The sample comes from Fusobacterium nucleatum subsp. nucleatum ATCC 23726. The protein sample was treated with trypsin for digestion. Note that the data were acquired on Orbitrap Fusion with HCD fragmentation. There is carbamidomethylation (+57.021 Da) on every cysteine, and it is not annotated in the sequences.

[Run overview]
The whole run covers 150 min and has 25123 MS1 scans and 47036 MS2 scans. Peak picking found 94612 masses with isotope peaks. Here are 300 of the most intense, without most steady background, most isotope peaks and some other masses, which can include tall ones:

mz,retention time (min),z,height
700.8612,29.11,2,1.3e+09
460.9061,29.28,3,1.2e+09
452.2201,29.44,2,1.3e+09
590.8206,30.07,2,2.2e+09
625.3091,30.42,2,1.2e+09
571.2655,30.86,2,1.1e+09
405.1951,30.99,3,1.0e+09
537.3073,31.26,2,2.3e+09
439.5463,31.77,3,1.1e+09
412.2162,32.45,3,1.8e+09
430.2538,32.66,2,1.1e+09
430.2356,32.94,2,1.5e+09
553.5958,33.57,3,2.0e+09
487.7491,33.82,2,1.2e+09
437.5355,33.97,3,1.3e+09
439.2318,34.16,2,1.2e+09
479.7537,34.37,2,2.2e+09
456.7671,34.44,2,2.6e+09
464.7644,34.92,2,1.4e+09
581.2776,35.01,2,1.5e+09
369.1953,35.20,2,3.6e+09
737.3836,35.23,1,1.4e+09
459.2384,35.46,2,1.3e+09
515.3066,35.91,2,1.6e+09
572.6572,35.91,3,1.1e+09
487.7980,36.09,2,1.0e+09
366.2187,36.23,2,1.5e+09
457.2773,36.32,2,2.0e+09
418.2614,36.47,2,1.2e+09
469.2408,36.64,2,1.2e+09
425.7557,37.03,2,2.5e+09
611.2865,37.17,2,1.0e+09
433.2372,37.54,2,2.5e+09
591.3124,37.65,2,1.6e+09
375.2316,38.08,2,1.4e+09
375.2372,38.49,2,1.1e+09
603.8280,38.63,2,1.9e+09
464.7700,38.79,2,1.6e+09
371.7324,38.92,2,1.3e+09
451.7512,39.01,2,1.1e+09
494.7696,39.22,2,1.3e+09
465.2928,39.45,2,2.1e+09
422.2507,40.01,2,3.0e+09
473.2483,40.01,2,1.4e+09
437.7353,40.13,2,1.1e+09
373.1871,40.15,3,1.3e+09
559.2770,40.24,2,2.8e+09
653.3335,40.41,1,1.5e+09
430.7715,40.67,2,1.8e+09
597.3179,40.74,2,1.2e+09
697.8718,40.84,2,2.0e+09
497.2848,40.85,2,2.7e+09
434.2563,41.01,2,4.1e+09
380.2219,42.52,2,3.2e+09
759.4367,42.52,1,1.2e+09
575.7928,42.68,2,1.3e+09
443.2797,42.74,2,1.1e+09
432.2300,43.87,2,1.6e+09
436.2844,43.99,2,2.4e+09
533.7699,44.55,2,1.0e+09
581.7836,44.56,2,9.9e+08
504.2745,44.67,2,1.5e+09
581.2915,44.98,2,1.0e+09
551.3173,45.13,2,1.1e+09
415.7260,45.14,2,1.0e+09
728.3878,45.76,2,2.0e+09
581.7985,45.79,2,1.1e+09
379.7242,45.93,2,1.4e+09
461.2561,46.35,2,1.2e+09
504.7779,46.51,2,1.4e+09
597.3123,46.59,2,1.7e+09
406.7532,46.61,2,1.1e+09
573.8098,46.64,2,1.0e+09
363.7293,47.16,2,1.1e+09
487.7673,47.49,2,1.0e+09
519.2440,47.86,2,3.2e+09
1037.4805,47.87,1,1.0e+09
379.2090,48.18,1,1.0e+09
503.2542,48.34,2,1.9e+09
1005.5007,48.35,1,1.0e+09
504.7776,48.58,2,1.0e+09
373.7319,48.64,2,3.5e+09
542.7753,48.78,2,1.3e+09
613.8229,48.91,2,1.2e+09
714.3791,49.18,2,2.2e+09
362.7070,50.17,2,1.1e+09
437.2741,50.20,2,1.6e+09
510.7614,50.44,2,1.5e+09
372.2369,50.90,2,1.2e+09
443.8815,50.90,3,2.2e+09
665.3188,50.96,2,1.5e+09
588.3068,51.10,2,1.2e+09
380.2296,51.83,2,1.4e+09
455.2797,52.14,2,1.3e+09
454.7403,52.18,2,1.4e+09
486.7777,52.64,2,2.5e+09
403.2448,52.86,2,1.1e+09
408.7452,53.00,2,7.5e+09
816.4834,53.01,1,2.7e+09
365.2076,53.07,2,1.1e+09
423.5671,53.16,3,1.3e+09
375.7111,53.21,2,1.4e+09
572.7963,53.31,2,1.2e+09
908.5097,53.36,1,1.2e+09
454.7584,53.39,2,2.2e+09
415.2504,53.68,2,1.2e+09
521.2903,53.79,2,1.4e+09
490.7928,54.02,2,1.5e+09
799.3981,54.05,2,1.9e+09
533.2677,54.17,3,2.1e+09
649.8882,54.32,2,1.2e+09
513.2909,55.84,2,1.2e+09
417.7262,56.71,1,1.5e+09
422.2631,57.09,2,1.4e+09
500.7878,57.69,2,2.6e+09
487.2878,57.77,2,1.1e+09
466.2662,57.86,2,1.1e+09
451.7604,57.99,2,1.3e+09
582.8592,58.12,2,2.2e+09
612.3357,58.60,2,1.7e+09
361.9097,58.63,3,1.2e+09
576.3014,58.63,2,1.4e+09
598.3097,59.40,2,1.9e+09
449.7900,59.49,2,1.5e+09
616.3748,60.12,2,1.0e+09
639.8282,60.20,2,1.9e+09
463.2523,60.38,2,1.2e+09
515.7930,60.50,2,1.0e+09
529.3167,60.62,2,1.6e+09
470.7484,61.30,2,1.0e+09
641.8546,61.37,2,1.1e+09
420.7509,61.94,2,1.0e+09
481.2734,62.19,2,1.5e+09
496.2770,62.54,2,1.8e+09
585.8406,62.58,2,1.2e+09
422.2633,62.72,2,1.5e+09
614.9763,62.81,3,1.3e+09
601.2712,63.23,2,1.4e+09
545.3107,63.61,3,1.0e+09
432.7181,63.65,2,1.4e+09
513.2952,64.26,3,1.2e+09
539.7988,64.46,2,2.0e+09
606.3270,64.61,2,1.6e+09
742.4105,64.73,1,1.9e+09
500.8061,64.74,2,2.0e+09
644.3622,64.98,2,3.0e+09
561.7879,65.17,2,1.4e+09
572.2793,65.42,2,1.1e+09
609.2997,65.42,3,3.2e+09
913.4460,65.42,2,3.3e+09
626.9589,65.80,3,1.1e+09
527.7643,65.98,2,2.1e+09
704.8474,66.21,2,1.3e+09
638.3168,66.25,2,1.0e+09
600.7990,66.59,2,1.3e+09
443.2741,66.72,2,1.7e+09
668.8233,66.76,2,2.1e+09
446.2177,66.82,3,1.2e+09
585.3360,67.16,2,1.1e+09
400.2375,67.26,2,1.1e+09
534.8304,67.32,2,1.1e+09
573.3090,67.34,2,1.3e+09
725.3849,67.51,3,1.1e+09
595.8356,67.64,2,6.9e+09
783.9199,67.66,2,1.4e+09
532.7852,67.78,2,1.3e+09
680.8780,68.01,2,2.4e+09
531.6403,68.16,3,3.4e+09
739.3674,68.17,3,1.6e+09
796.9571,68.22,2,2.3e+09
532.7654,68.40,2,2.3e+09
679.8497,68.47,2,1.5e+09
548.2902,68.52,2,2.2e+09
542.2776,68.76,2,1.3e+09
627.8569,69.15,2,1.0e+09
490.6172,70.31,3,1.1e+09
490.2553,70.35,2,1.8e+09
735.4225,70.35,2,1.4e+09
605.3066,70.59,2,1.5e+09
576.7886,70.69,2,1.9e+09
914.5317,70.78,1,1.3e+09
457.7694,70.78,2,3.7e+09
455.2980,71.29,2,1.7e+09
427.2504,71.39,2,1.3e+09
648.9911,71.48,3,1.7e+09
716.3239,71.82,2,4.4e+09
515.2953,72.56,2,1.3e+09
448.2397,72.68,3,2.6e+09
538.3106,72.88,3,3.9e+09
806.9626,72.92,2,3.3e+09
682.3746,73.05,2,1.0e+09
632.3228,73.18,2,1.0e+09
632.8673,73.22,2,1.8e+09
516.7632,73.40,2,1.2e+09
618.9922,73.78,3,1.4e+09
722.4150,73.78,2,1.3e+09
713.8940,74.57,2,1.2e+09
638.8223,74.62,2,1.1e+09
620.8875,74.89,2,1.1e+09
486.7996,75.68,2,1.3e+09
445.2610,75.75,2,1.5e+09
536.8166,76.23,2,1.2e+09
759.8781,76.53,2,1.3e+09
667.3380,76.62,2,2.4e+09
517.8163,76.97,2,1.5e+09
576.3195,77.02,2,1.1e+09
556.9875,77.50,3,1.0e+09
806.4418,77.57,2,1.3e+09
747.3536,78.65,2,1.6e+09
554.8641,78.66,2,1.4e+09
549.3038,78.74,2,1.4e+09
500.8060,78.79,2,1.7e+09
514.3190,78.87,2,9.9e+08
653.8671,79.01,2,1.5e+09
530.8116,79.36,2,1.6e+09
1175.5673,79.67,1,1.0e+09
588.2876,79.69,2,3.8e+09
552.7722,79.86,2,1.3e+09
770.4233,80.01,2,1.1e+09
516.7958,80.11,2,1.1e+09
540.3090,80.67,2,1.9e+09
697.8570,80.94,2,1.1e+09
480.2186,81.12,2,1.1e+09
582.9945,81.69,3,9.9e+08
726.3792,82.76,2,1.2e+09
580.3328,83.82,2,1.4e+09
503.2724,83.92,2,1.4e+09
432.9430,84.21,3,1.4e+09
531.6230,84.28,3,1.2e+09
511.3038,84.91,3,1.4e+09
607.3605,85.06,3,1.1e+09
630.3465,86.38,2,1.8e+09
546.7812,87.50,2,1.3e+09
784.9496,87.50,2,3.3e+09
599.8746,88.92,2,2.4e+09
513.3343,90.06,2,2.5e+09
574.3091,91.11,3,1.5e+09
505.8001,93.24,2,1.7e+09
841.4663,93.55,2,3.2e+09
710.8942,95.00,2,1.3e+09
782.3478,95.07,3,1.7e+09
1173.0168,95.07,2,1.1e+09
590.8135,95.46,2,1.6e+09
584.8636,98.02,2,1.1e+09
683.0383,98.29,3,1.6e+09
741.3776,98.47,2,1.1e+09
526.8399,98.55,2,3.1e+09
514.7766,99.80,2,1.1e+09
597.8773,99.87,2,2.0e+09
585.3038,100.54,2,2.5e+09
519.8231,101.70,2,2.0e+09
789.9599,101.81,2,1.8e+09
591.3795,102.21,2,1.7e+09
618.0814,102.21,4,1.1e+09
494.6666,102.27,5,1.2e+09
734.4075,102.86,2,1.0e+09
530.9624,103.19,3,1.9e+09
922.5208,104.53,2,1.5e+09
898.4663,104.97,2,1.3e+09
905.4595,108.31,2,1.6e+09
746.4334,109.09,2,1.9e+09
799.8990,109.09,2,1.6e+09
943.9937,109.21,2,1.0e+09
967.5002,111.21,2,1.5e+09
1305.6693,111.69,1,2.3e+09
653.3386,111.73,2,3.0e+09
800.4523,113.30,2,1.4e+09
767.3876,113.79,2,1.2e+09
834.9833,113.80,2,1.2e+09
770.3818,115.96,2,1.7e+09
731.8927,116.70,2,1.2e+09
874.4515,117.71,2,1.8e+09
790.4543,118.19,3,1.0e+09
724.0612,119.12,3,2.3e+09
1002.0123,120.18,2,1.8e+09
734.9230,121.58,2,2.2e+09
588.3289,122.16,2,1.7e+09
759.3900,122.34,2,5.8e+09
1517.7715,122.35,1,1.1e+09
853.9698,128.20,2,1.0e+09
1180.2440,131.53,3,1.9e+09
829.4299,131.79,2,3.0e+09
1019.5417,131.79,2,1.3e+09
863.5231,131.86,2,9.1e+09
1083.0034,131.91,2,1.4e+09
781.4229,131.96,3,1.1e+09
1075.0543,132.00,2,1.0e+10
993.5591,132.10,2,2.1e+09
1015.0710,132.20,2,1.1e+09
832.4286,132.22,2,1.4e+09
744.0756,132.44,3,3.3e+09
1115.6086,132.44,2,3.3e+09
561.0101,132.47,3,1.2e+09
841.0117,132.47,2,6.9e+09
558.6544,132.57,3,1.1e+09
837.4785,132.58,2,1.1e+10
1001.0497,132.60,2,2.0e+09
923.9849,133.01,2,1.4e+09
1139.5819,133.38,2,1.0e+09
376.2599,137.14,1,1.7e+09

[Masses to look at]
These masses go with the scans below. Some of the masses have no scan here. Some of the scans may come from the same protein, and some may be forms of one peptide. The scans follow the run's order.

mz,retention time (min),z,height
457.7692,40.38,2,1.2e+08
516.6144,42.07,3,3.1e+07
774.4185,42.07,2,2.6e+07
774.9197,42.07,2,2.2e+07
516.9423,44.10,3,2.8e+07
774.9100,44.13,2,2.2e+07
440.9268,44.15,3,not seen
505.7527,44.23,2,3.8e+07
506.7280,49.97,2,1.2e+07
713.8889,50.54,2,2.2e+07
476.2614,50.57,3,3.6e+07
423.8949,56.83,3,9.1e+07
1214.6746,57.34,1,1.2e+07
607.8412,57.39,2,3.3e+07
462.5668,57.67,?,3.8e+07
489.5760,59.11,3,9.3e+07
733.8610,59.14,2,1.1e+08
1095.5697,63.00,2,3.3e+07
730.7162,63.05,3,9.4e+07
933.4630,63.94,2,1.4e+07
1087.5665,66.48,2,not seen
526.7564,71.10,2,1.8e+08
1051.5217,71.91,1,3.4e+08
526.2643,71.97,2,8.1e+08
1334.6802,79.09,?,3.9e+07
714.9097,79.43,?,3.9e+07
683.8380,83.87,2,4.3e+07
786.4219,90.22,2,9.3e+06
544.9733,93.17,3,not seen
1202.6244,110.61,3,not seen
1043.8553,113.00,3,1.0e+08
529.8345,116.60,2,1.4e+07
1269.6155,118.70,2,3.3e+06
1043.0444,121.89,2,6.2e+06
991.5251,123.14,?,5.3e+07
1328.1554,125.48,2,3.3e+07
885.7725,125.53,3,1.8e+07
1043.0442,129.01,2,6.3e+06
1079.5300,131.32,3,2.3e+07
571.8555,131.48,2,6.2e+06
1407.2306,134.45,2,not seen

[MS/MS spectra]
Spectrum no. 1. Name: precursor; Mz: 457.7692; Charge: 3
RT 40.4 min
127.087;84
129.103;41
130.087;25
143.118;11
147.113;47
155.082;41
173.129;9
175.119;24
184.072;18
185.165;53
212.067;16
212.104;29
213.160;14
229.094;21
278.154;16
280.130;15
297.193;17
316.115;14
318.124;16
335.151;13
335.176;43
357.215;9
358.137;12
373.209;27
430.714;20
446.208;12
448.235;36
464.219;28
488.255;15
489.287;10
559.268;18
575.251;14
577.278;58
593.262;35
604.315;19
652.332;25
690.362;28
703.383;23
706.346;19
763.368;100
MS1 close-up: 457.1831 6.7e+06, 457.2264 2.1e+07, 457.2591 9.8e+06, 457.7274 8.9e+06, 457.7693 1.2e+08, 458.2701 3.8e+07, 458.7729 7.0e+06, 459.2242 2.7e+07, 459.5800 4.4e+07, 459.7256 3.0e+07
Matched peaks: none made
Assignment: none found

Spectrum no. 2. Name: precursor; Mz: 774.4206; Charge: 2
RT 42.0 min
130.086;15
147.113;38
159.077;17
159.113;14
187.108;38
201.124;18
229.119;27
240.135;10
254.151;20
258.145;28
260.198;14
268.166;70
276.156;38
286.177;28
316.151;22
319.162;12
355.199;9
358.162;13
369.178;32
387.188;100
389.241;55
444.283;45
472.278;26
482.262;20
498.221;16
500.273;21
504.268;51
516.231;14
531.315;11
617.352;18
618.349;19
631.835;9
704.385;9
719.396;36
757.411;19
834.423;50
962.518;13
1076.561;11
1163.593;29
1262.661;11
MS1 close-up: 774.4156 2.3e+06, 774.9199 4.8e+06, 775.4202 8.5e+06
Matched peaks: 268.17 b3-H2O | 834.42 y8 | 444.28 y4 | 147.11 y1 | 187.11 b2 | 719.40 y7 | 1163.59 y11 | 286.18 b3 | 472.28 b5 | 618.35 y6 | 201.12 int SL | 130.09 y1-NH3 | 260.20 y2 | 159.11 a2 | 962.52 y9 | 1262.66 y12 | 531.32 y5 | 1076.56 y10 | 631.84 y12^2+
Assignment: VSVVSNKDTSSPSLK, 99%
Protein: Lipoprotein (HMPREF0397_1916, D5RFD1)

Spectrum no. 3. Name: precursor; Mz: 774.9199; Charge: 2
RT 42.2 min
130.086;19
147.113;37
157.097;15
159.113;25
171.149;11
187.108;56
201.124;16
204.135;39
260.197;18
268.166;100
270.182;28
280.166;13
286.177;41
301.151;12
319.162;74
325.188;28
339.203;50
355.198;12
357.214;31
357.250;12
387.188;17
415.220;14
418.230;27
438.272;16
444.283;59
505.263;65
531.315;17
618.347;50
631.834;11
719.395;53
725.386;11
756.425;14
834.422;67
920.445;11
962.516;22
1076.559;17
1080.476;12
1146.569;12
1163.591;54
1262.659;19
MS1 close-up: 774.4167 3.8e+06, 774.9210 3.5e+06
Matched peaks: 268.17 b3-H2O | 834.42 y8 | 444.28 y4 | 187.11 b2 | 1163.59 y11 | 719.40 y7 | 618.35 y6 | 286.18 b3 | 147.11 y1 | 159.11 a2 | 962.52 y9 | 1262.66 y12 | 130.09 y1-NH3 | 260.20 y2 | 1076.56 y10 | 531.32 y5 | 201.12 int SL | 301.15 int VSN | 1146.57 y11-NH3 | 631.83 y12^2+
Assignment: VSVVSNKDTSSPSLK isolated at M+1, 99%
Protein: Lipoprotein (HMPREF0397_1916, D5RFD1)

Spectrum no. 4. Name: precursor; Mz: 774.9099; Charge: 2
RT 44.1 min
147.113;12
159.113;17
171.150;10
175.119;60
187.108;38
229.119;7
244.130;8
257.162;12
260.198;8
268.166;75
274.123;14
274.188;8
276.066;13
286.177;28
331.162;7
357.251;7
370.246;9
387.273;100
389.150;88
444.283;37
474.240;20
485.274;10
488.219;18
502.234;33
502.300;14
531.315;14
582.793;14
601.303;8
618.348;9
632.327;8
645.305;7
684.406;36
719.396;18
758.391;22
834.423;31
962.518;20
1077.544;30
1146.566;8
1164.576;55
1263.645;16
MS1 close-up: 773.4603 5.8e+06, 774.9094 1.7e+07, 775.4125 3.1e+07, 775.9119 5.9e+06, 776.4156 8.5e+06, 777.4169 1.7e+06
Against scan 2, the neutral mass is about 0.98 Da heavier. Shared peaks include scan 2's y1, y2, y4, y5, y6, y7, y8 and y9. Moved by the same mass, divided by the ion's charge: that scan's y10 to 1077.54, y11 to 1164.58, y12 to 1263.65, y12^2+ to 632.33.
Matched peaks: 268.17 b3-H2O | 1164.58 y11 | 187.11 b2 | 444.28 y4 | 834.42 y8 | 1077.54 y10 | 286.18 b3 | 962.52 y9 | 719.40 y7 | 159.11 a2 | 1263.65 y12 | 531.32 y5 | 582.79 y11^2+ | 147.11 y1 | 618.35 y6 | 260.20 y2 | 632.33 y12^2+ | 244.13 int N[Deamidated]K | 1146.57 y11-H2O | 331.16 int SN[Deamidated]K
Assignment: VSVVSN[Deamidated]KDTSSPSLK, 99%
Protein: Lipoprotein (HMPREF0397_1916, D5RFD1)

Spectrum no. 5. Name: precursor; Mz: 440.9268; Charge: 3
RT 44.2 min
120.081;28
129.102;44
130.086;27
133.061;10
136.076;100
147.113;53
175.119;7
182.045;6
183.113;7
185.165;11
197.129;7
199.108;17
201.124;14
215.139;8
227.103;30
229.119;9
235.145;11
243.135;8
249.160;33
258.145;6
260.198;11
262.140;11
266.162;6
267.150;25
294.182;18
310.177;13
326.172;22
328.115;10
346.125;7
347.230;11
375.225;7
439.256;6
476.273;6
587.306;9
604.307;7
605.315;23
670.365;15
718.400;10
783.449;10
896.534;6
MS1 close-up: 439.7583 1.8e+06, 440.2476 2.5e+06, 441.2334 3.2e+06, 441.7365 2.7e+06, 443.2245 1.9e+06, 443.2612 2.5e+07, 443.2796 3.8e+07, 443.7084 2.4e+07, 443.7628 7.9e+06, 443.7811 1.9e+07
Matched peaks: 147.11 y1 | 129.10 y1-H2O | 130.09 y1-NH3 | 326.17 b3 | 670.37 y6 | 783.45 y7 | 197.13 b2 | 439.26 int PEVL | 258.15 int LSG | 896.53 y8
Assignment: VPEVLLSGNHKK, 99%
Protein: tRNA (guanine-N(1)-)-methyltransferase (trmD, Q8R5Y4)

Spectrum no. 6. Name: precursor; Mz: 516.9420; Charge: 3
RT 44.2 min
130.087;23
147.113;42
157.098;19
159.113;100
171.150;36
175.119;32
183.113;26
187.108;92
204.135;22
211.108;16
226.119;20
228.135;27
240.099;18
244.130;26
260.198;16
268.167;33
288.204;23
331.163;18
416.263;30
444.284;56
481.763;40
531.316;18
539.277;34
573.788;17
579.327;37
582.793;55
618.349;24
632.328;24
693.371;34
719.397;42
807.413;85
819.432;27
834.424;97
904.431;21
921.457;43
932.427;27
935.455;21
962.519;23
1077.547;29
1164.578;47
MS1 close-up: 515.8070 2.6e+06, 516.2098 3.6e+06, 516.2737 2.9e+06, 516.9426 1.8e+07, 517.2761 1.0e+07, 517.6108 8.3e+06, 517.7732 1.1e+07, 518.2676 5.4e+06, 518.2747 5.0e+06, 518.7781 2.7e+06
Same neutral mass as scan 4, at another charge and at about the same time. Shared peaks include that scan's y6, y7, y8, y9, y10, y11, y11^2+ and y12^2+.
Matched peaks: 159.11 a2 | 834.42 y8 | 187.11 b2 | 444.28 y4 | 582.79 y11^2+ | 1164.58 y11 | 719.40 y7 | 147.11 y1 | 481.76 y9^2+ | 539.28 y10^2+ | 268.17 b3-H2O | 1077.55 y10 | 244.13 int N[Deamidated]K | 618.35 y6 | 632.33 y12^2+ | 962.52 y9 | 130.09 y1-NH3 | 331.16 int SN[Deamidated]K | 531.32 y5 | 573.79 y11-H2O^2+ | 260.20 y2
Assignment: VSVVSN[Deamidated]KDTSSPSLK, 99%
Protein: Lipoprotein (HMPREF0397_1916, D5RFD1)

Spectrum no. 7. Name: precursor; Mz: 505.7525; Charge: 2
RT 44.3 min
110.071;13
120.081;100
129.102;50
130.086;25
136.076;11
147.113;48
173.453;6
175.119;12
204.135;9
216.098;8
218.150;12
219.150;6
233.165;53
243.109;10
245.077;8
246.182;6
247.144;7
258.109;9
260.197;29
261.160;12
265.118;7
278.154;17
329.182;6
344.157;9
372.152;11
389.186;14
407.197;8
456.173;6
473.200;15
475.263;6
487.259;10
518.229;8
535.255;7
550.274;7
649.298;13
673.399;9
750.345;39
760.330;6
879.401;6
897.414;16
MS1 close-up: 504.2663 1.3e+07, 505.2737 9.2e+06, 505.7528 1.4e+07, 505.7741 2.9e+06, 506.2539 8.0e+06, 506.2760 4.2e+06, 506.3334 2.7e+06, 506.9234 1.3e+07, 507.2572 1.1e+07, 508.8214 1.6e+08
Matched peaks: 120.08 Imm-F | 233.17 a2 | 129.10 y1-H2O | 147.11 y1 | 750.35 y6 | 130.09 y1-NH3 | 278.15 y2 | 897.41 y7 | 473.20 int TNQE | 389.19 y3-H2O | 649.30 y5 | 261.16 b2 | 372.15 int NQE | 243.11 int NQ | 258.11 int QE | 344.16 int TNQ | 216.10 int TN | 407.20 y3 | 518.23 y4-NH3 | 535.26 y4 | 879.40 y7-H2O
Assignment: IFTNQEMK, 99%
Protein: UDP-N-acetylenolpyruvoylglucosamine reductase (murB, Q8RDQ3)

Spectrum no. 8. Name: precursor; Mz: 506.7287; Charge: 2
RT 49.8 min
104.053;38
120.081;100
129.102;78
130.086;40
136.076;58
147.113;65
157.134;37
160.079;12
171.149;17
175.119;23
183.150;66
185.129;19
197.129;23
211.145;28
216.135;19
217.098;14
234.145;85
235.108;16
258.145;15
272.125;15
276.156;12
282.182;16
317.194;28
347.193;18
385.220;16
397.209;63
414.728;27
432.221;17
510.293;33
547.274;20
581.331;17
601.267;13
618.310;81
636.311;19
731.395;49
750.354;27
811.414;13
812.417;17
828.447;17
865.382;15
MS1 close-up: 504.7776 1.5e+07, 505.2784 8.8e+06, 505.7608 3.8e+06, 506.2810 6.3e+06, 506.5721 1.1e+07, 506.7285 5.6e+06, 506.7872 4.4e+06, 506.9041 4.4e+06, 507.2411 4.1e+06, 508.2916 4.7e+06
Matched peaks: 120.08 Imm-F | 317.19 y3 | 750.35 y7 | 175.12 y1 | 636.31 y6 | 432.22 y4 | 235.11 a2 | 865.38 y8
Assignment: FDNGFDAAR, 99%
Protein: UDP-N-acetylenolpyruvoylglucosamine reductase (murB, Q8RDQ3)
Apparently also in the isolation window: LAPLAAEAEK/2 at m/z 506.79, with 147.11 y1 | 185.13 b2 | 276.16 y2 | 282.18 b3 | 347.19 y3 | 547.27 y5 | 618.31 y6 | 731.40 y7 | 828.45 y8

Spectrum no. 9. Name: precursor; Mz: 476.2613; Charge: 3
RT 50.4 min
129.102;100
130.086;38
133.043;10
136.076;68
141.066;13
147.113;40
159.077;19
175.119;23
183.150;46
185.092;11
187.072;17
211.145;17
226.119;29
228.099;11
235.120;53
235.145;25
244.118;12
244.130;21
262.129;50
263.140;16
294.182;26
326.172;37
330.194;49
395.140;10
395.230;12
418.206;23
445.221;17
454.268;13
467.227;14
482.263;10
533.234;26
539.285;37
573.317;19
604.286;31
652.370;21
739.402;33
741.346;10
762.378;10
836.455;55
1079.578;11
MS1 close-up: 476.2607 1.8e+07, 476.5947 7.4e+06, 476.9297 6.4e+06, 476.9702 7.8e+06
Matched peaks: 129.10 y1-H2O | 836.46 y8 | 235.12 b2 | 330.19 b3-H2O | 147.11 y1 | 130.09 y1-NH3 | 539.29 y5 | 326.17 int PLD | 739.40 y7 | 294.18 y2 | 652.37 y6 | 573.32 b5-H2O | 445.22 b4-H2O | 454.27 int PLDK | 395.23 y3 | 1079.58 y10 | 482.26 y4
Assignment: HPLDKPSLGSTFK, 99%
Protein: UDP-N-acetylenolpyruvoylglucosamine reductase (murB, Q8RDQ3)

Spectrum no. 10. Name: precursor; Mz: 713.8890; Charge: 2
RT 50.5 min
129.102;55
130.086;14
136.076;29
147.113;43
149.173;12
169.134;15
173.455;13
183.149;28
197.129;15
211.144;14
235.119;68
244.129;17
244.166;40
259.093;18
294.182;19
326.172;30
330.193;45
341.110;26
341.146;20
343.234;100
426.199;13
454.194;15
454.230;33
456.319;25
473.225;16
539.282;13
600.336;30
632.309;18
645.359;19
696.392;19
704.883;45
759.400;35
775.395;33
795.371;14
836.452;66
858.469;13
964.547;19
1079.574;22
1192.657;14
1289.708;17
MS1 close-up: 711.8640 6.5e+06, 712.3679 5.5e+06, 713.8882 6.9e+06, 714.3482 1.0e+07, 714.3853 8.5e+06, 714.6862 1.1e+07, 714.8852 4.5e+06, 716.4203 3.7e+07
The same neutral mass as scan 9, in a different charge state and at about the same time. Shared peaks include scan 9's b2, y1, y2, y5, y8 and y10.
Matched peaks: 235.12 b2 | 836.45 y8 | 129.10 y1-H2O | 704.88 parent-H2O^2+ | 330.19 b3-H2O | 147.11 y1 | 326.17 int PLD | 1079.57 y10 | 964.55 y9 | 645.36 y12^2+ | 294.18 y2 | 1289.71 y12 | 130.09 y1-NH3 | 1192.66 y11 | 539.28 y5
Assignment: HPLDKPSLGSTFK, 99%
Protein: UDP-N-acetylenolpyruvoylglucosamine reductase (murB, Q8RDQ3)

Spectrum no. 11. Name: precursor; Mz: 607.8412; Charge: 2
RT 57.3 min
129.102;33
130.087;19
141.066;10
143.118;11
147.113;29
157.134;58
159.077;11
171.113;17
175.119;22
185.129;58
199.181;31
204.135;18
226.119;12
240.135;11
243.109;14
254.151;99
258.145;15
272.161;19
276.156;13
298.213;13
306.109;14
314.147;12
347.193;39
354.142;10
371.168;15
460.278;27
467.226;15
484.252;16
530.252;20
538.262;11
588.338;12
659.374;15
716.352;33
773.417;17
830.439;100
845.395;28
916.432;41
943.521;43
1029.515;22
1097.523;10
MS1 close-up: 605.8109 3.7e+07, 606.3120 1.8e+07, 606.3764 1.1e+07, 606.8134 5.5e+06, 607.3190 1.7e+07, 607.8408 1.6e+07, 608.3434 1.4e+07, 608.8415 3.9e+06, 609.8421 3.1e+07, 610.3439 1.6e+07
Matched peaks: 830.44 y8 | 254.15 b3-H2O | 943.52 y9 | 347.19 y3 | 129.10 y1-H2O | 147.11 y1 | 460.28 y4 | 272.16 b3 | 130.09 y1-NH3 | 171.11 int IG | 773.42 y7 | 371.17 int GNAQ | 659.37 y6 | 258.15 y2-H2O | 243.11 int GNA | 276.16 y2 | 314.15 int NAQ | 588.34 y5 | 159.08 b2 | 143.12 int IG-CO | 141.07 b2-H2O
Assignment: GTIIGNAQIAEK, 99%
Protein: UDP-N-acetylenolpyruvoylglucosamine reductase (murB, Q8RDQ3)
Apparently also in the isolation window: AILAESVSMHR/2 at m/z 607.32, with 175.12 y1 | 185.13 b2 | 298.21 b3 | 530.25 y4 | 716.35 y6 | 845.40 y7 | 916.43 y8 | 1029.52 y9

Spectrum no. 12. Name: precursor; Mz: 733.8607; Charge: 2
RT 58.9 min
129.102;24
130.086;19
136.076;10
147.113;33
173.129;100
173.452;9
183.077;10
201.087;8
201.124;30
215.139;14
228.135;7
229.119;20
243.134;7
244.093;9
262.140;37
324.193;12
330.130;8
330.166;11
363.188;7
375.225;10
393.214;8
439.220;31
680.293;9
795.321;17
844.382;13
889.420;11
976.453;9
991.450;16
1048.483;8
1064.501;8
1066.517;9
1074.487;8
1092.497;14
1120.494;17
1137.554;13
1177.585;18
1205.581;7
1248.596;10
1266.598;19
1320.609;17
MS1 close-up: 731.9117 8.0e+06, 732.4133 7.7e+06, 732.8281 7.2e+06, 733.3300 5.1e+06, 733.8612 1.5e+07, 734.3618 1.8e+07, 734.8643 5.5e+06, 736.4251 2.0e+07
Matched peaks: 173.13 a2 | 262.14 y2 | 147.11 y1 | 201.12 b2 | 129.10 y1-H2O | 229.12 int LD | 130.09 y1-NH3 | 1266.60 y11 | 1177.59 a11 | 1320.61 b12 | 991.45 b9 | 215.14 int TL | 1092.50 b10 | 1137.55 y10 | 844.38 b8 | 330.17 b3 | 183.08 int EA-H2O | 1248.60 y11-H2O | 375.23 y3 | 1066.52 y9 | 244.09 int AGD | 1064.50 a10 | 1074.49 b10-H2O | 201.09 int EA | 243.13 int IE | 1205.58 b11
Assignment: SIEAGDRDFTLDK, 99%
Protein: Lipoprotein (FN1899, Q8RHU4)

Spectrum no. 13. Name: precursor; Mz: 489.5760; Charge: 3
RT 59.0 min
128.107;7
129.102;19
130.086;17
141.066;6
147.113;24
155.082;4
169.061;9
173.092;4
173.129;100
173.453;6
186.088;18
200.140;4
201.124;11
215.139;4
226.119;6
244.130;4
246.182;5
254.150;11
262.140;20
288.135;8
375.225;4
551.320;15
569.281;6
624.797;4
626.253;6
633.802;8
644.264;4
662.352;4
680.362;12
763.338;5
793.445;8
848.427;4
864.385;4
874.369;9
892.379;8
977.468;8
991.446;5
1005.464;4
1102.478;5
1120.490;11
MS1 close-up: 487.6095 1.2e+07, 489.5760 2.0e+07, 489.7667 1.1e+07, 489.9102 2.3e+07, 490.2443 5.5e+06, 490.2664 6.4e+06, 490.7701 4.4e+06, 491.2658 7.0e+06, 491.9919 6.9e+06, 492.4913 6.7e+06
Same neutral mass as scan 12, at another charge and at about the same time. Recurring here: that scan's b2, b9, y1, y2 and y3.
Matched peaks: 173.13 a2 | 147.11 y1 | 262.14 y2 | 129.10 y1-H2O | 130.09 y1-NH3 | 201.12 b2 | 633.80 y11^2+ | 569.28 y10^2+ | 991.45 b9 | 375.23 y3 | 624.80 y11-H2O^2+ | 215.14 int TL | 244.13 y2-H2O
Assignment: SIEAGDRDFTLDK, 99%
Protein: Lipoprotein (FN1899, Q8RHU4)

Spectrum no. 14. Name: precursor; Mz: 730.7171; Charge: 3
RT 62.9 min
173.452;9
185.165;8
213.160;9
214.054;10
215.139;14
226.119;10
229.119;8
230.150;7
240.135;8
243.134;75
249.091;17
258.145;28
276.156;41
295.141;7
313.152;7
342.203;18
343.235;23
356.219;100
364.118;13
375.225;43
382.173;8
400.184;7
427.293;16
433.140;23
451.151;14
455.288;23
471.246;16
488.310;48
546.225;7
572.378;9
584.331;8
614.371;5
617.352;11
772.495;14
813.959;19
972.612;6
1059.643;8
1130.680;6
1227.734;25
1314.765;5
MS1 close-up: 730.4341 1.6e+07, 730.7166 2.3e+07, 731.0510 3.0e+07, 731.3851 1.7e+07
Matched peaks: 1227.73 y12 | 343.24 y3 | 433.14 b4-H2O | 813.96 y17^2+ | 249.09 b2 | 451.15 b4 | 772.50 y7 | 364.12 b3 | 226.12 int PGA | 572.38 y5 | 1059.64 y10 | 546.23 b5-H2O | 400.18 int PGASS | 313.15 int PGAS | 972.61 y9 | 1130.68 y11 | 1314.77 y13 | 614.37 y12^2+
Assignment: TM[Oxidation]DSIPGASSPASSITVTKPVK, 99%
Protein: Lipoprotein (HMPREF0397_1916, D5RFD1)

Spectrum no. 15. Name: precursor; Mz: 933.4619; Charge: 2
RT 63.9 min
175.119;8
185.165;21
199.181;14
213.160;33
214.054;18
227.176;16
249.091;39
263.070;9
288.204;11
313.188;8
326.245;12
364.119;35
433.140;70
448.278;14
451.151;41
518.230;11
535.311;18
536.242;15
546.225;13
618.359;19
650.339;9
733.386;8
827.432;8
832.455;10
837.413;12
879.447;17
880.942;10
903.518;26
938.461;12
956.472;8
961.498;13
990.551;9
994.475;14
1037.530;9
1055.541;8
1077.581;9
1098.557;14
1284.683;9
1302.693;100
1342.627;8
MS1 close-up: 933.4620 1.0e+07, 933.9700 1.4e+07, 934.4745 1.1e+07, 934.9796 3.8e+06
Relative to scan 14, this peptide measures about 324.22 Da lighter. The peaks in common include scan 14's b2, b3 and b4. Moved by the same mass: that scan's y7 to 448.28 (y4 here), y12 to 903.52 (y9 here), y13 to 990.55 (y10 here).
Matched peaks: 1302.69 y14 | 433.14 b4-H2O | 451.15 b4 | 249.09 b2 | 364.12 b3 | 903.52 y9 | 448.28 y4 | 546.23 b5-H2O | 263.07 int M[Oxidation]D | 1284.68 y14-H2O | 990.55 y10 | 1077.58 y11
Assignment: TM[Oxidation]DSIPGASSPASSITVTK, 90%
Protein: Lipoprotein (HMPREF0397_1916, D5RFD1)

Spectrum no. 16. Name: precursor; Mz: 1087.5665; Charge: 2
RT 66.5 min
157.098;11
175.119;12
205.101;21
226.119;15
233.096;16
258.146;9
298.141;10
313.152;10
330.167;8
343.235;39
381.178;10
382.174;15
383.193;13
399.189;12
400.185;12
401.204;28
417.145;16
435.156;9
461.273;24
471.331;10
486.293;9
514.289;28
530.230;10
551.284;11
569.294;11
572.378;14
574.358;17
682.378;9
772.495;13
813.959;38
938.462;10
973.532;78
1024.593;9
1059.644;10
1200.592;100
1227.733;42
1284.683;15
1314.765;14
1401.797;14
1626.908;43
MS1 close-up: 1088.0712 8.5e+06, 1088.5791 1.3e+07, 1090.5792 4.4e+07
Against scan 14, the neutral mass is about 16.01 Da lighter. Recurring here: that scan's y3, y5, y7, y10, y12, y13 and y17^2+.
Matched peaks: 1626.91 y17 | 1227.73 y12 | 343.24 y3 | 813.96 y17^2+ | 205.10 a2 | 417.15 b4-H2O | 233.10 b2 | 226.12 int PGA | 1401.80 y14 | 1314.77 y13 | 572.38 y5 | 772.50 y7 | 400.19 int PGASS | 313.15 int PGAS | 471.33 y4 | 1059.64 y10 | 530.23 b5-H2O | 435.16 b4
Assignment: TMDSIPGASSPASSITVTKPVK, 90%
Protein: Lipoprotein (HMPREF0397_1916, D5RFD1)

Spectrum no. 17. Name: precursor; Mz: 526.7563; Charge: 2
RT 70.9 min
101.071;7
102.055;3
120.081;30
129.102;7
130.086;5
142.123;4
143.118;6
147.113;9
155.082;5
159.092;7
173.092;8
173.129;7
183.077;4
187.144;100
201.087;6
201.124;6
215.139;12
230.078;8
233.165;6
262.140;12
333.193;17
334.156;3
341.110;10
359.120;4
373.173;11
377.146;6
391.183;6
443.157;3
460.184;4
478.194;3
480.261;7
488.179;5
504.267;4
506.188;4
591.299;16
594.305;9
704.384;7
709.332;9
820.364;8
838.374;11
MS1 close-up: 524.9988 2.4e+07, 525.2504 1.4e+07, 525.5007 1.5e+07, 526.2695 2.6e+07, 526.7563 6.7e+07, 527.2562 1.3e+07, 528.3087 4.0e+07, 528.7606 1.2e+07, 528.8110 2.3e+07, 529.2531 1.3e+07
Matched peaks: 187.14 a2 | 120.08 Imm-F | 333.19 y2 | 215.14 b2 | 838.37 y6 | 341.11 int EN[Deamidated]N-H2O | 147.11 y1 | 709.33 y5 | 594.31 y4 | 820.36 y6-H2O | 230.08 int N[Deamidated]N | 129.10 y1-H2O | 480.26 y3 | 159.09 Imm-W | 377.15 int N[Deamidated]NF | 130.09 y1-NH3 | 359.12 int EN[Deamidated]N | 506.19 int EN[Deamidated]NF | 334.16 int FW | 102.06 Imm-E
Assignment: TLEN[Deamidated]NFWK, 95%
Protein: Lipoprotein (HMPREF0397_1916, D5RFD1)

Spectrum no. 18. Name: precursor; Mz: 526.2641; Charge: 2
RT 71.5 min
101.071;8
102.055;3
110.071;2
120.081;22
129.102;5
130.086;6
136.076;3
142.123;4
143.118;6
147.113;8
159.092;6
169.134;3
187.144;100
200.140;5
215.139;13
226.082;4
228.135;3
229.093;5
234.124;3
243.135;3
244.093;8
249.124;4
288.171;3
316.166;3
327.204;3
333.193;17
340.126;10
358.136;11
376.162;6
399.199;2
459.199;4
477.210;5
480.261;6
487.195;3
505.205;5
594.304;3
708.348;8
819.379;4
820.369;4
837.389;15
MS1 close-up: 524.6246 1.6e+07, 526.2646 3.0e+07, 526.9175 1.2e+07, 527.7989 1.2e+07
Against scan 17, this peptide measures about 0.98 Da lighter. Recurring here: that scan's b2, y1, y2, y3 and y4. Moved by the same mass: scan 17's y5 to 708.35, y6 to 837.39.
Matched peaks: 187.14 a2 | 120.08 Imm-F | 333.19 y2 | 837.39 y6 | 215.14 b2 | 358.14 int ENN | 340.13 int ENN-H2O | 244.09 int EN | 708.35 y5 | 147.11 y1 | 480.26 y3 | 376.16 int NNF | 159.09 Imm-W | 130.09 y1-NH3 | 505.21 int ENNF | 229.09 int NN | 129.10 y1-H2O | 819.38 y6-H2O | 226.08 int EN-H2O | 820.37 y6-NH3 | 594.30 y4 | 102.06 Imm-E | 243.14 int LE | 316.17 y2-NH3
Assignment: TLENNFWK, 99%
Protein: Lipoprotein (HMPREF0397_1916, D5RFD1)

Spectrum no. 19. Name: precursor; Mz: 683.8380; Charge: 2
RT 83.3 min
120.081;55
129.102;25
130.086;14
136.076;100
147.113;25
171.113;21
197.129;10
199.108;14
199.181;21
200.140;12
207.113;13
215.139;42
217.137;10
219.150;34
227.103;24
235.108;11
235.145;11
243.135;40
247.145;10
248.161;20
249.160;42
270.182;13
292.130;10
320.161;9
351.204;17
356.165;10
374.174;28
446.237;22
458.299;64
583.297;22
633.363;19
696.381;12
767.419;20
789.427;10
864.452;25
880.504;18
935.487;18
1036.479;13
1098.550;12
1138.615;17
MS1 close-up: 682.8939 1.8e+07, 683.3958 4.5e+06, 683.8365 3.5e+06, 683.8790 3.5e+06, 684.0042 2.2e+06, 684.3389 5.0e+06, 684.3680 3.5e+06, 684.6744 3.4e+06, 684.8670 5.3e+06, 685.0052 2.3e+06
Matched peaks: 136.08 Imm-Y | 120.08 Imm-F | 219.15 a2 | 147.11 y1 | 129.10 y1-H2O | 351.20 y3 | 130.09 y1-NH3 | 696.38 y6-H2O | 247.15 b2
Assignment: FVYQDTYVFGK, 25% / MEIEKMDIETK, 15%
Another sequence also explains some of the peaks.
Protein: Lipoprotein (FN1899, Q8RHU4), if the peptide is right

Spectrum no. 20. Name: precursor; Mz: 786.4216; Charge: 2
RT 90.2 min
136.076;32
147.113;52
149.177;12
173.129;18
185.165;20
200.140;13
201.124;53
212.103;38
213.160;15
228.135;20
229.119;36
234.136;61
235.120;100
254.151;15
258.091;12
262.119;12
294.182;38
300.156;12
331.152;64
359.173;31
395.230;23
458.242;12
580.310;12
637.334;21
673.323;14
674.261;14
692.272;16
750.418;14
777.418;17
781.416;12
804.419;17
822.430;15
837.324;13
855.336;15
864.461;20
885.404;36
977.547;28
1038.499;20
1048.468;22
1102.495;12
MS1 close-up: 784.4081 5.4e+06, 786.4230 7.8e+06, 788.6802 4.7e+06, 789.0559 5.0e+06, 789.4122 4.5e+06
Matched peaks: 235.12 b2 | 331.15 b3-H2O | 147.11 y1 | 212.10 int PN | 294.18 y2 | 359.17 int PNF | 977.55 y9 | 395.23 y3 | 637.33 y6 | 185.17 int VL-CO | 228.14 int LN | 864.46 y8 | 804.42 b7-H2O | 777.42 parent-H2O^2+ | 822.43 b7 | 213.16 int VL | 750.42 y7 | 200.14 int LN-CO | 580.31 y5 | 458.24 int PNFV | 262.12 int NF
Assignment: HPNFVLNLGNATFK, 99%
Protein: UDP-N-acetylenolpyruvoylglucosamine reductase (murB, Q8RDQ3)

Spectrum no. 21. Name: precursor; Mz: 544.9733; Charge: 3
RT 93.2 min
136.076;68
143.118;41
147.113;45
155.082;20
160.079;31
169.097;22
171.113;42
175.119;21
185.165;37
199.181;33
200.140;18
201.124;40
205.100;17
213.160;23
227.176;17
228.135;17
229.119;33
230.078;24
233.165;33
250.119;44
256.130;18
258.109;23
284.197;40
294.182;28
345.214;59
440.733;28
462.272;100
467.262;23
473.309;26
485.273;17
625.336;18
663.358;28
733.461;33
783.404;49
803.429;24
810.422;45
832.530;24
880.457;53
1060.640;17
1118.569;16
Matched peaks: 462.27 y4 | 136.08 Imm-Y | 880.46 y8 | 783.40 y7 | 147.11 y1 | 171.11 b2 | 143.12 a2 | 284.20 b3 | 294.18 y2 | 440.73 y8^2+ | 258.11 int AEG | 256.13 int PGT | 625.34 y5
Assignment: AVIVAEGIPGTYPAFK, 80% / AIVVAEGIPGTYPAFK, 20%
Another sequence also explains some of the peaks.
Protein: Lipoprotein (FN1899, Q8RHU4), if the peptide is right

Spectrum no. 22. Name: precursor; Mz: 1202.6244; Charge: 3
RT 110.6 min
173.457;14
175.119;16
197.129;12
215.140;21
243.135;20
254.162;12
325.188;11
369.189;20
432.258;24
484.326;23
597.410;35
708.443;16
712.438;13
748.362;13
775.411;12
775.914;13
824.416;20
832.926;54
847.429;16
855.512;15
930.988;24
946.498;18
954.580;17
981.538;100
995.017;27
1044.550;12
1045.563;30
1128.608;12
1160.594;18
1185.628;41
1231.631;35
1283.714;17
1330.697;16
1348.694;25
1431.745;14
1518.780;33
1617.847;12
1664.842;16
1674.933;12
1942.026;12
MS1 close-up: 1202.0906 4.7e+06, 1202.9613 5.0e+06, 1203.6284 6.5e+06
Matched peaks: 832.93 b14^2+ | 1231.63 y12 | 1518.78 y15 | 1045.56 y10 | 995.02 b17^2+ | 432.26 y4 | 930.99 b16^2+ | 824.42 b14-NH3^2+ | 369.19 b3 | 1160.59 y11 | 946.50 y9 | 1283.71 b11 | 954.58 b8 | 1330.70 y13 | 708.44 b6 | 847.43 y8 | 1664.84 b14 | 175.12 y1 | 855.51 b7 | 1431.75 y14 | 748.36 y7 | 775.91 b13^2+ isotope | 1044.55 b18^2+ | 197.13 int PV | 1942.03 y19 | 254.16 b2 | 1617.85 y16 | 775.41 b13^2+ | 325.19 int PVQ
Assignment: RPDILLFVNNTHEDPVQVSTVADVVVNSDSVAR, 99%
Protein: Lipoprotein (FN1899, Q8RHU4)

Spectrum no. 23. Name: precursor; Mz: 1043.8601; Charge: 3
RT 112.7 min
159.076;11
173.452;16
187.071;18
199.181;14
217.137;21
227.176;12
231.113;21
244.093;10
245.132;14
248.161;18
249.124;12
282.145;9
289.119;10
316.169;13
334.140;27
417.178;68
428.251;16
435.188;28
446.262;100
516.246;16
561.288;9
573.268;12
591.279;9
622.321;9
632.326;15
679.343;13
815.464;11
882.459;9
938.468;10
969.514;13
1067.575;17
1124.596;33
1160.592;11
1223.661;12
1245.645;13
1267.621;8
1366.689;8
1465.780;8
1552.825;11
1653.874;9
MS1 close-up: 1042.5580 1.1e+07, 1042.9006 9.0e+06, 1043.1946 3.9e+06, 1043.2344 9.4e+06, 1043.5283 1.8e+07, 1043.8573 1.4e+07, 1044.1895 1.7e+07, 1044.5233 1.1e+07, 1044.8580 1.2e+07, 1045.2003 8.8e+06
Matched peaks: none made
Assignment: not identified

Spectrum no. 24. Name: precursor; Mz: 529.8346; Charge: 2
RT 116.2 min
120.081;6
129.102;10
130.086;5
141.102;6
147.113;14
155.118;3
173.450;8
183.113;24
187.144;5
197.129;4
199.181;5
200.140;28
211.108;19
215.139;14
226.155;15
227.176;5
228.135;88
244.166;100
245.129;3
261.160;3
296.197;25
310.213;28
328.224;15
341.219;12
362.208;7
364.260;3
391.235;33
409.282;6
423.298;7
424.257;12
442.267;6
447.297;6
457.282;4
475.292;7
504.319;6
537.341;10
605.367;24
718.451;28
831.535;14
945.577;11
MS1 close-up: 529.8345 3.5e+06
Matched peaks: 244.17 y2 | 228.14 b2 | 391.24 y3 | 310.21 int ILT-H2O | 718.45 y6 | 200.14 a2 | 605.37 y5 | 211.11 b2-NH3 | 226.16 y2-H2O | 328.22 int ILT | 831.54 y7 | 215.14 int LT | 147.11 y1 | 341.22 b3 | 945.58 y8 | 129.10 y1-H2O | 537.34 b5-H2O | 475.29 int LTLF | 362.21 int TLF | 442.27 int NILT | 120.08 Imm-F | 504.32 y4 | 187.14 int LT-CO | 199.18 int IL-CO | 227.18 int IL | 130.09 y1-NH3 | 197.13 int LT-H2O | 245.13 int FP | 261.16 int LF
Assignment: INILTLFPK, 99%
Protein: tRNA (guanine-N(1)-)-methyltransferase (trmD, Q8R5Y4)

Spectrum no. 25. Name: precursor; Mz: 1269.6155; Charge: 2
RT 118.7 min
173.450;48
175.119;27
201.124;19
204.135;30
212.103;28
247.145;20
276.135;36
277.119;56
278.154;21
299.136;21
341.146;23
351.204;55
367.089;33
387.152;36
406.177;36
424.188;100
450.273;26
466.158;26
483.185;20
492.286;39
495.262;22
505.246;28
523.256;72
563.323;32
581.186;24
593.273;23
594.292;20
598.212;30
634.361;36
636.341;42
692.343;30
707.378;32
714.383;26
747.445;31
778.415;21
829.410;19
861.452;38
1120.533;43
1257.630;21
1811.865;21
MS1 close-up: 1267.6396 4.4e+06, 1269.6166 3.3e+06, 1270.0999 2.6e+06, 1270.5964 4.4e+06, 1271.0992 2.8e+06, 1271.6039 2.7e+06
Matched peaks: 351.20 y3 | 1120.53 y9 | 204.14 y2 | 450.27 y4 | 714.38 y6 | 1811.87 y15 | 829.41 y7
Assignment: NNNGVDIPNSFFVYQDTYVFGK, 90%
Protein: Lipoprotein (FN1899, Q8RHU4)

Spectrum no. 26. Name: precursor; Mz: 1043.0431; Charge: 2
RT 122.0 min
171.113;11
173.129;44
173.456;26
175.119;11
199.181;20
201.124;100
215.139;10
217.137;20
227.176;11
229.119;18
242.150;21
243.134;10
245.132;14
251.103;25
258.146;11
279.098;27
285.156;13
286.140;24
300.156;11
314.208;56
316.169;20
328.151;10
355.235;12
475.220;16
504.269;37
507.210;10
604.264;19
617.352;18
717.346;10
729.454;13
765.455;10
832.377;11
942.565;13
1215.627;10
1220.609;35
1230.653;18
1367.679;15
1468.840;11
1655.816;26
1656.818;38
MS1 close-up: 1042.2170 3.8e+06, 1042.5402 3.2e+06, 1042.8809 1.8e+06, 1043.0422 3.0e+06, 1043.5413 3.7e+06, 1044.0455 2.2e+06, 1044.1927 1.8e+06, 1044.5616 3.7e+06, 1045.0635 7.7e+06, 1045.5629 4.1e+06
Matched peaks: 201.12 b2 | 314.21 b3 | 173.13 a2 | 504.27 y4 | 1220.61 y10 | 604.26 int PTEFE | 617.35 y5 | 475.22 int FPTE | 1367.68 y11 | 355.24 int LIQ | 258.15 y2-H2O | 507.21 int TEFE | 717.35 int PTEFEI | 328.15 int PTE
Assignment: TVLIQYFPTEFEIDLEK, 90%
Protein: Lipoprotein (HMPREF0397_1916, D5RFD1)

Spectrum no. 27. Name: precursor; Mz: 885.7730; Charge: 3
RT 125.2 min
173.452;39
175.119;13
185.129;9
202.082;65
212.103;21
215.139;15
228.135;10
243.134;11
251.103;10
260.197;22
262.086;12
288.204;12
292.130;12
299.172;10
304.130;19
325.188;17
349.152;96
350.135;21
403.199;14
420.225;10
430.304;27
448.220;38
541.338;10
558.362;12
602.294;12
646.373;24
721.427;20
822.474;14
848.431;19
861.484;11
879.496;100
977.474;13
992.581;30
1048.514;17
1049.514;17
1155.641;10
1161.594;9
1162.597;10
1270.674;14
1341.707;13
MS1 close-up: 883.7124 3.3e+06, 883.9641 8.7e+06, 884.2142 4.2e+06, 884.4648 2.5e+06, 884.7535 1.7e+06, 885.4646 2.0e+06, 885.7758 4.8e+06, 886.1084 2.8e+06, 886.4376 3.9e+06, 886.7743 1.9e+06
Matched peaks: 879.50 y8 | 349.15 b3 | 202.08 b2 | 448.22 b4 | 992.58 y9 | 430.30 y4 | 260.20 y2 | 350.14 int YAD | 721.43 y6 | 215.14 int IT | 1270.67 y11 | 822.47 y7 | 1341.71 y12 | 558.36 y5 | 262.09 int TC | 292.13 int YQ | 861.48 y8-H2O | 299.17 int QGI | 420.23 a4 | 541.34 y5-NH3 | 1155.64 y10
Assignment: SNFVITCESLYADYLGTYQGIIK, 99%
Protein: Lipoprotein (HMPREF0397_1916, D5RFD1)

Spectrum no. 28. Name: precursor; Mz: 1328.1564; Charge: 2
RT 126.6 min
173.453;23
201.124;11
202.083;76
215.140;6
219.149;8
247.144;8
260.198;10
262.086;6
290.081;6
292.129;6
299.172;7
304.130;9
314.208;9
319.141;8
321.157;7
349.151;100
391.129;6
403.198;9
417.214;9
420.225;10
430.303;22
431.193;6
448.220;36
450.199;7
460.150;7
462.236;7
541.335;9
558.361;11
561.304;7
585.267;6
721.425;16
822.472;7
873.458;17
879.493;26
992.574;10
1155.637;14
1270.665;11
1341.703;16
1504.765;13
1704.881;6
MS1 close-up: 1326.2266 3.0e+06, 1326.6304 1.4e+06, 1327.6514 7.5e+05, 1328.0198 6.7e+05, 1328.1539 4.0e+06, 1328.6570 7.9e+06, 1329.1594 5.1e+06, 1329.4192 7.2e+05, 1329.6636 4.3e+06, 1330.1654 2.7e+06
The same neutral mass as scan 27, in a different charge state. The peaks in common include scan 27's y5, y6, y7, y8, y9, y10, y11 and y12.
Matched peaks: 349.15 b3 | 202.08 b2 | 448.22 b4 | 879.49 y8 | 430.30 y4 | 721.43 y6 | 1341.70 y12 | 1155.64 y10 | 1504.77 y13 | 558.36 y5 | 201.12 int SL | 1270.67 y11 | 992.57 y9 | 420.23 a4 | 260.20 y2 | 314.21 int VIT | 541.34 y5-NH3 | 219.15 int FV-CO | 247.14 int FV | 822.47 y7 | 561.30 b5 | 450.20 int GTYQ | 462.24 int YQGI | 299.17 int QGI | 321.16 a3 | 292.13 int YQ | 290.08 int CE | 1704.88 y15 | 215.14 int IT | 391.13 int TCE | 431.19 b4-NH3 | 262.09 int TC
Assignment: SNFVITCESLYADYLGTYQGIIK, 99%
Protein: Lipoprotein (HMPREF0397_1916, D5RFD1)

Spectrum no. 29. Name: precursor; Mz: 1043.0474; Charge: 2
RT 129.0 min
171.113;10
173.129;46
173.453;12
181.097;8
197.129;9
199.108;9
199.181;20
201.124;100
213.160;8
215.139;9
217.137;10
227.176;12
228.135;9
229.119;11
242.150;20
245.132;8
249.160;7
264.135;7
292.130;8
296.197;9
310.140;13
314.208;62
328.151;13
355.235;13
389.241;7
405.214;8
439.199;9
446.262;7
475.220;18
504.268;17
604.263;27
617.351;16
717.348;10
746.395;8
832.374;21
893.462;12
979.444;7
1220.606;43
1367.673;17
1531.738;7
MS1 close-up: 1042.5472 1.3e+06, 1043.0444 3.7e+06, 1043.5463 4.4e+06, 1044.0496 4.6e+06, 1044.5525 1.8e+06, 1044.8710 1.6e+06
Same precursor as scan 26, but 7 min later. The peaks in common include scan 26's b2, b3, y4, y5, y10 and y11.
Matched peaks: 201.12 b2 | 314.21 b3 | 173.13 a2 | 1220.61 y10 | 604.26 int PTEFE | 199.18 int LI-CO | 242.15 int IQ | 475.22 int FPTE | 504.27 y4 | 1367.67 y11 | 617.35 y5 | 328.15 int PTE | 355.24 int LIQ | 310.14 int PTE-H2O | 227.18 int LI | 893.46 y7 | 229.12 int ID | 717.35 int PTEFEI | 171.11 int PT-CO | 296.20 b3-H2O | 439.20 int QYF | 199.11 int PT | 405.21 int IQY | 181.10 int PT-H2O | 292.13 int QY | 746.40 y6 | 213.16 int VL | 264.14 int QY-CO | 389.24 y3
Assignment: TVLIQYFPTEFEIDLEK, 99%
Protein: Lipoprotein (HMPREF0397_1916, D5RFD1)

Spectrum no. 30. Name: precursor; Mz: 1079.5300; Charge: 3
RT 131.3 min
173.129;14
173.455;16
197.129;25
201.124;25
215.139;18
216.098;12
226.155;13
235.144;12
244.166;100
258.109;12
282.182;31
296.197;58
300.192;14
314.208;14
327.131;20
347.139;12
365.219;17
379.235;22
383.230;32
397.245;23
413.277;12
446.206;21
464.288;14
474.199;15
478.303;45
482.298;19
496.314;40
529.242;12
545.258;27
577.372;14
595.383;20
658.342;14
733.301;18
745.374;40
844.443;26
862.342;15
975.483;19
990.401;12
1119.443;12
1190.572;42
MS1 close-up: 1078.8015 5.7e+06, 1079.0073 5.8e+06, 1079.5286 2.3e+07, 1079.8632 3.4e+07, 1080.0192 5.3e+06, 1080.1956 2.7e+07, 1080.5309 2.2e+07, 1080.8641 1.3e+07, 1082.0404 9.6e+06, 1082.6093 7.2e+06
Matched peaks: 244.17 y2 | 296.20 b3-H2O | 1190.57 y11 | 745.37 y7 | 496.31 b5-H2O | 282.18 int TVV-H2O | 545.26 y5 | 844.44 y8 | 201.12 int TV | 197.13 b2-H2O | 397.25 int VTVP | 446.21 int SQMV | 327.13 int PDN | 595.38 b6-H2O | 975.48 y9 | 215.14 b2 | 733.30 int PDNFMQ | 474.20 int PDNF | 300.19 int TVV | 314.21 b3 | 173.13 int TV-CO | 658.34 y6 | 226.16 y2-H2O | 413.28 b4 | 258.11 int QE | 347.14 int SQM | 216.10 int SQ
Assignment: ITVVTVPDNFMQEQETTISQMVSLADDPK, 90%
Protein: Lipoprotein (FN1899, Q8RHU4)

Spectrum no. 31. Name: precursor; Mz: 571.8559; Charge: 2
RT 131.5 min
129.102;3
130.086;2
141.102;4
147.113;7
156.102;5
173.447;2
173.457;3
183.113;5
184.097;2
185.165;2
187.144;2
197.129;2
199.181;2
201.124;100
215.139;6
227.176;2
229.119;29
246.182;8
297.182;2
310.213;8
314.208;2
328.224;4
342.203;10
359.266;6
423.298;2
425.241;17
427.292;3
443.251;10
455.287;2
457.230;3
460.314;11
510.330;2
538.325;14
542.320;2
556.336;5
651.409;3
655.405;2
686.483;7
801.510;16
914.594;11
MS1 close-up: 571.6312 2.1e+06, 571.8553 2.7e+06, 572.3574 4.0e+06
Matched peaks: 201.12 a2 | 229.12 b2 | 801.51 y7 | 914.59 y8 | 460.31 y4 | 342.20 b3 | 443.25 int DILT | 246.18 y2 | 310.21 int ILT-H2O | 147.11 y1 | 686.48 y6 | 215.14 int LT | 359.27 y3 | 328.22 int ILT | 457.23 b4 | 129.10 y1-H2O | 427.29 int LTLV | 314.21 a3 | 130.09 y1-NH3 | 455.29 int IIDI | 197.13 int LT-H2O | 187.14 int LT-CO | 199.18 int II-CO | 227.18 int II
Assignment: DIIDILTLVK, 99%
Protein: UDP-N-acetylenolpyruvoylglucosamine reductase (murB, Q8RDQ3)

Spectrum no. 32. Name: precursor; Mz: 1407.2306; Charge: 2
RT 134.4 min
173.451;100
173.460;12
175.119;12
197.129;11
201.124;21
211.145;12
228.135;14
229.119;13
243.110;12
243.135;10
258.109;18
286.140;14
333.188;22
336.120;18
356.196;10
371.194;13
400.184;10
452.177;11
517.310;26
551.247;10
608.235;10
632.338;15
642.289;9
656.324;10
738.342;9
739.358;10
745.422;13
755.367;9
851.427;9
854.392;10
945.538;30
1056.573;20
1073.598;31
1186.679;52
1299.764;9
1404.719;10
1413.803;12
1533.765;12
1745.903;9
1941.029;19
Matched peaks: none made
Assignment: unassigned

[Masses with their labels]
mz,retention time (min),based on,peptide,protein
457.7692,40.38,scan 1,not assigned,-
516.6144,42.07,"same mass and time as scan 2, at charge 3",VSVVSNKDTSSPSLK,Lipoprotein (D5RFD1)
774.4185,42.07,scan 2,VSVVSNKDTSSPSLK,Lipoprotein (D5RFD1)
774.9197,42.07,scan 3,VSVVSNKDTSSPSLK isolated at M+1,Lipoprotein (D5RFD1)
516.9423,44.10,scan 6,VSVVSN[Deamidated]KDTSSPSLK,Lipoprotein (D5RFD1)
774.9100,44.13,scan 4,VSVVSN[Deamidated]KDTSSPSLK,Lipoprotein (D5RFD1)
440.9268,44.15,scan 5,VPEVLLSGNHKK,trmD
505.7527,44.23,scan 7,IFTNQEMK,murB
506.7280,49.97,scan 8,FDNGFDAAR,murB
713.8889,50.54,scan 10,HPLDKPSLGSTFK,murB
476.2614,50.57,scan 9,HPLDKPSLGSTFK,murB
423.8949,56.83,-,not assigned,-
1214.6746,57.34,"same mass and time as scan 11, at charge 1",GTIIGNAQIAEK,murB
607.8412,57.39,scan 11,GTIIGNAQIAEK,murB
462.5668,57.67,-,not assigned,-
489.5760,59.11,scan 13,SIEAGDRDFTLDK,Lipoprotein (Q8RHU4)
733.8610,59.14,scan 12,SIEAGDRDFTLDK,Lipoprotein (Q8RHU4)
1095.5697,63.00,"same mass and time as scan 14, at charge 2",TM[Oxidation]DSIPGASSPASSITVTKPVK,Lipoprotein (D5RFD1)
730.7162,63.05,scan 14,TM[Oxidation]DSIPGASSPASSITVTKPVK,Lipoprotein (D5RFD1)
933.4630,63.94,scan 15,TM[Oxidation]DSIPGASSPASSITVTK,Lipoprotein (D5RFD1)
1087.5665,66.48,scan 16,TMDSIPGASSPASSITVTKPVK,Lipoprotein (D5RFD1)
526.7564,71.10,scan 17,TLEN[Deamidated]NFWK,Lipoprotein (D5RFD1)
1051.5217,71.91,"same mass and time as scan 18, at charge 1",TLENNFWK,Lipoprotein (D5RFD1)
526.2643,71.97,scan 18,TLENNFWK,Lipoprotein (D5RFD1)
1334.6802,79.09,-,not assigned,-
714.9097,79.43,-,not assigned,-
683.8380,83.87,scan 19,FVYQDTYVFGK (only a guess),"Lipoprotein (Q8RHU4), if the peptide is right"
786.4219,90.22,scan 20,HPNFVLNLGNATFK,murB
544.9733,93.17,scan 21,AVIVAEGIPGTYPAFK (uncertain),"Lipoprotein (Q8RHU4), if the peptide is right"
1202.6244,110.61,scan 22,RPDILLFVNNTHEDPVQVSTVADVVVNSDSVAR,Lipoprotein (Q8RHU4)
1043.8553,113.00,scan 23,not assigned,-
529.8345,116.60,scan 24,INILTLFPK,trmD
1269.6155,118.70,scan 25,NNNGVDIPNSFFVYQDTYVFGK,Lipoprotein (Q8RHU4)
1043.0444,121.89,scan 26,TVLIQYFPTEFEIDLEK,Lipoprotein (D5RFD1)
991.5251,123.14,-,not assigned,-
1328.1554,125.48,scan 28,SNFVITCESLYADYLGTYQGIIK,Lipoprotein (D5RFD1)
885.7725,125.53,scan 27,SNFVITCESLYADYLGTYQGIIK,Lipoprotein (D5RFD1)
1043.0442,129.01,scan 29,TVLIQYFPTEFEIDLEK,Lipoprotein (D5RFD1)
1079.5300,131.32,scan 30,ITVVTVPDNFMQEQETTISQMVSLADDPK,Lipoprotein (Q8RHU4)
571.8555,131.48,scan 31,DIIDILTLVK,murB
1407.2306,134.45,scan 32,not assigned,-

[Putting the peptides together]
- Scans 2, 3, 4, 6, 14, 15, 16, 17, 18, 26, 27, 28 and 29: 6 peptides of Lipoprotein (HMPREF0397_1916, D5RFD1). These scans cover residues 35-97 and 127-148 of its 148 residues.
- Scans 5 and 24: 2 peptides of tRNA (guanine-N(1)-)-methyltransferase (trmD, Q8R5Y4). These scans cover residues 3-11 and 185-196 of its 238 residues.
- Scans 7, 8, 9, 10, 11, 20 and 31: 6 peptides of UDP-N-acetylenolpyruvoylglucosamine reductase (murB, Q8RDQ3). These scans cover residues 3-10, 177-185, 197-209 and 227-262 of its 281 residues.
- Scans 12, 13, 22, 25 and 30: 4 peptides of Lipoprotein (FN1899, Q8RHU4). These scans cover residues 81-109, 133-165, 343-355 and 376-397 of its 416 residues. Scans 19 and 21 may belong here too.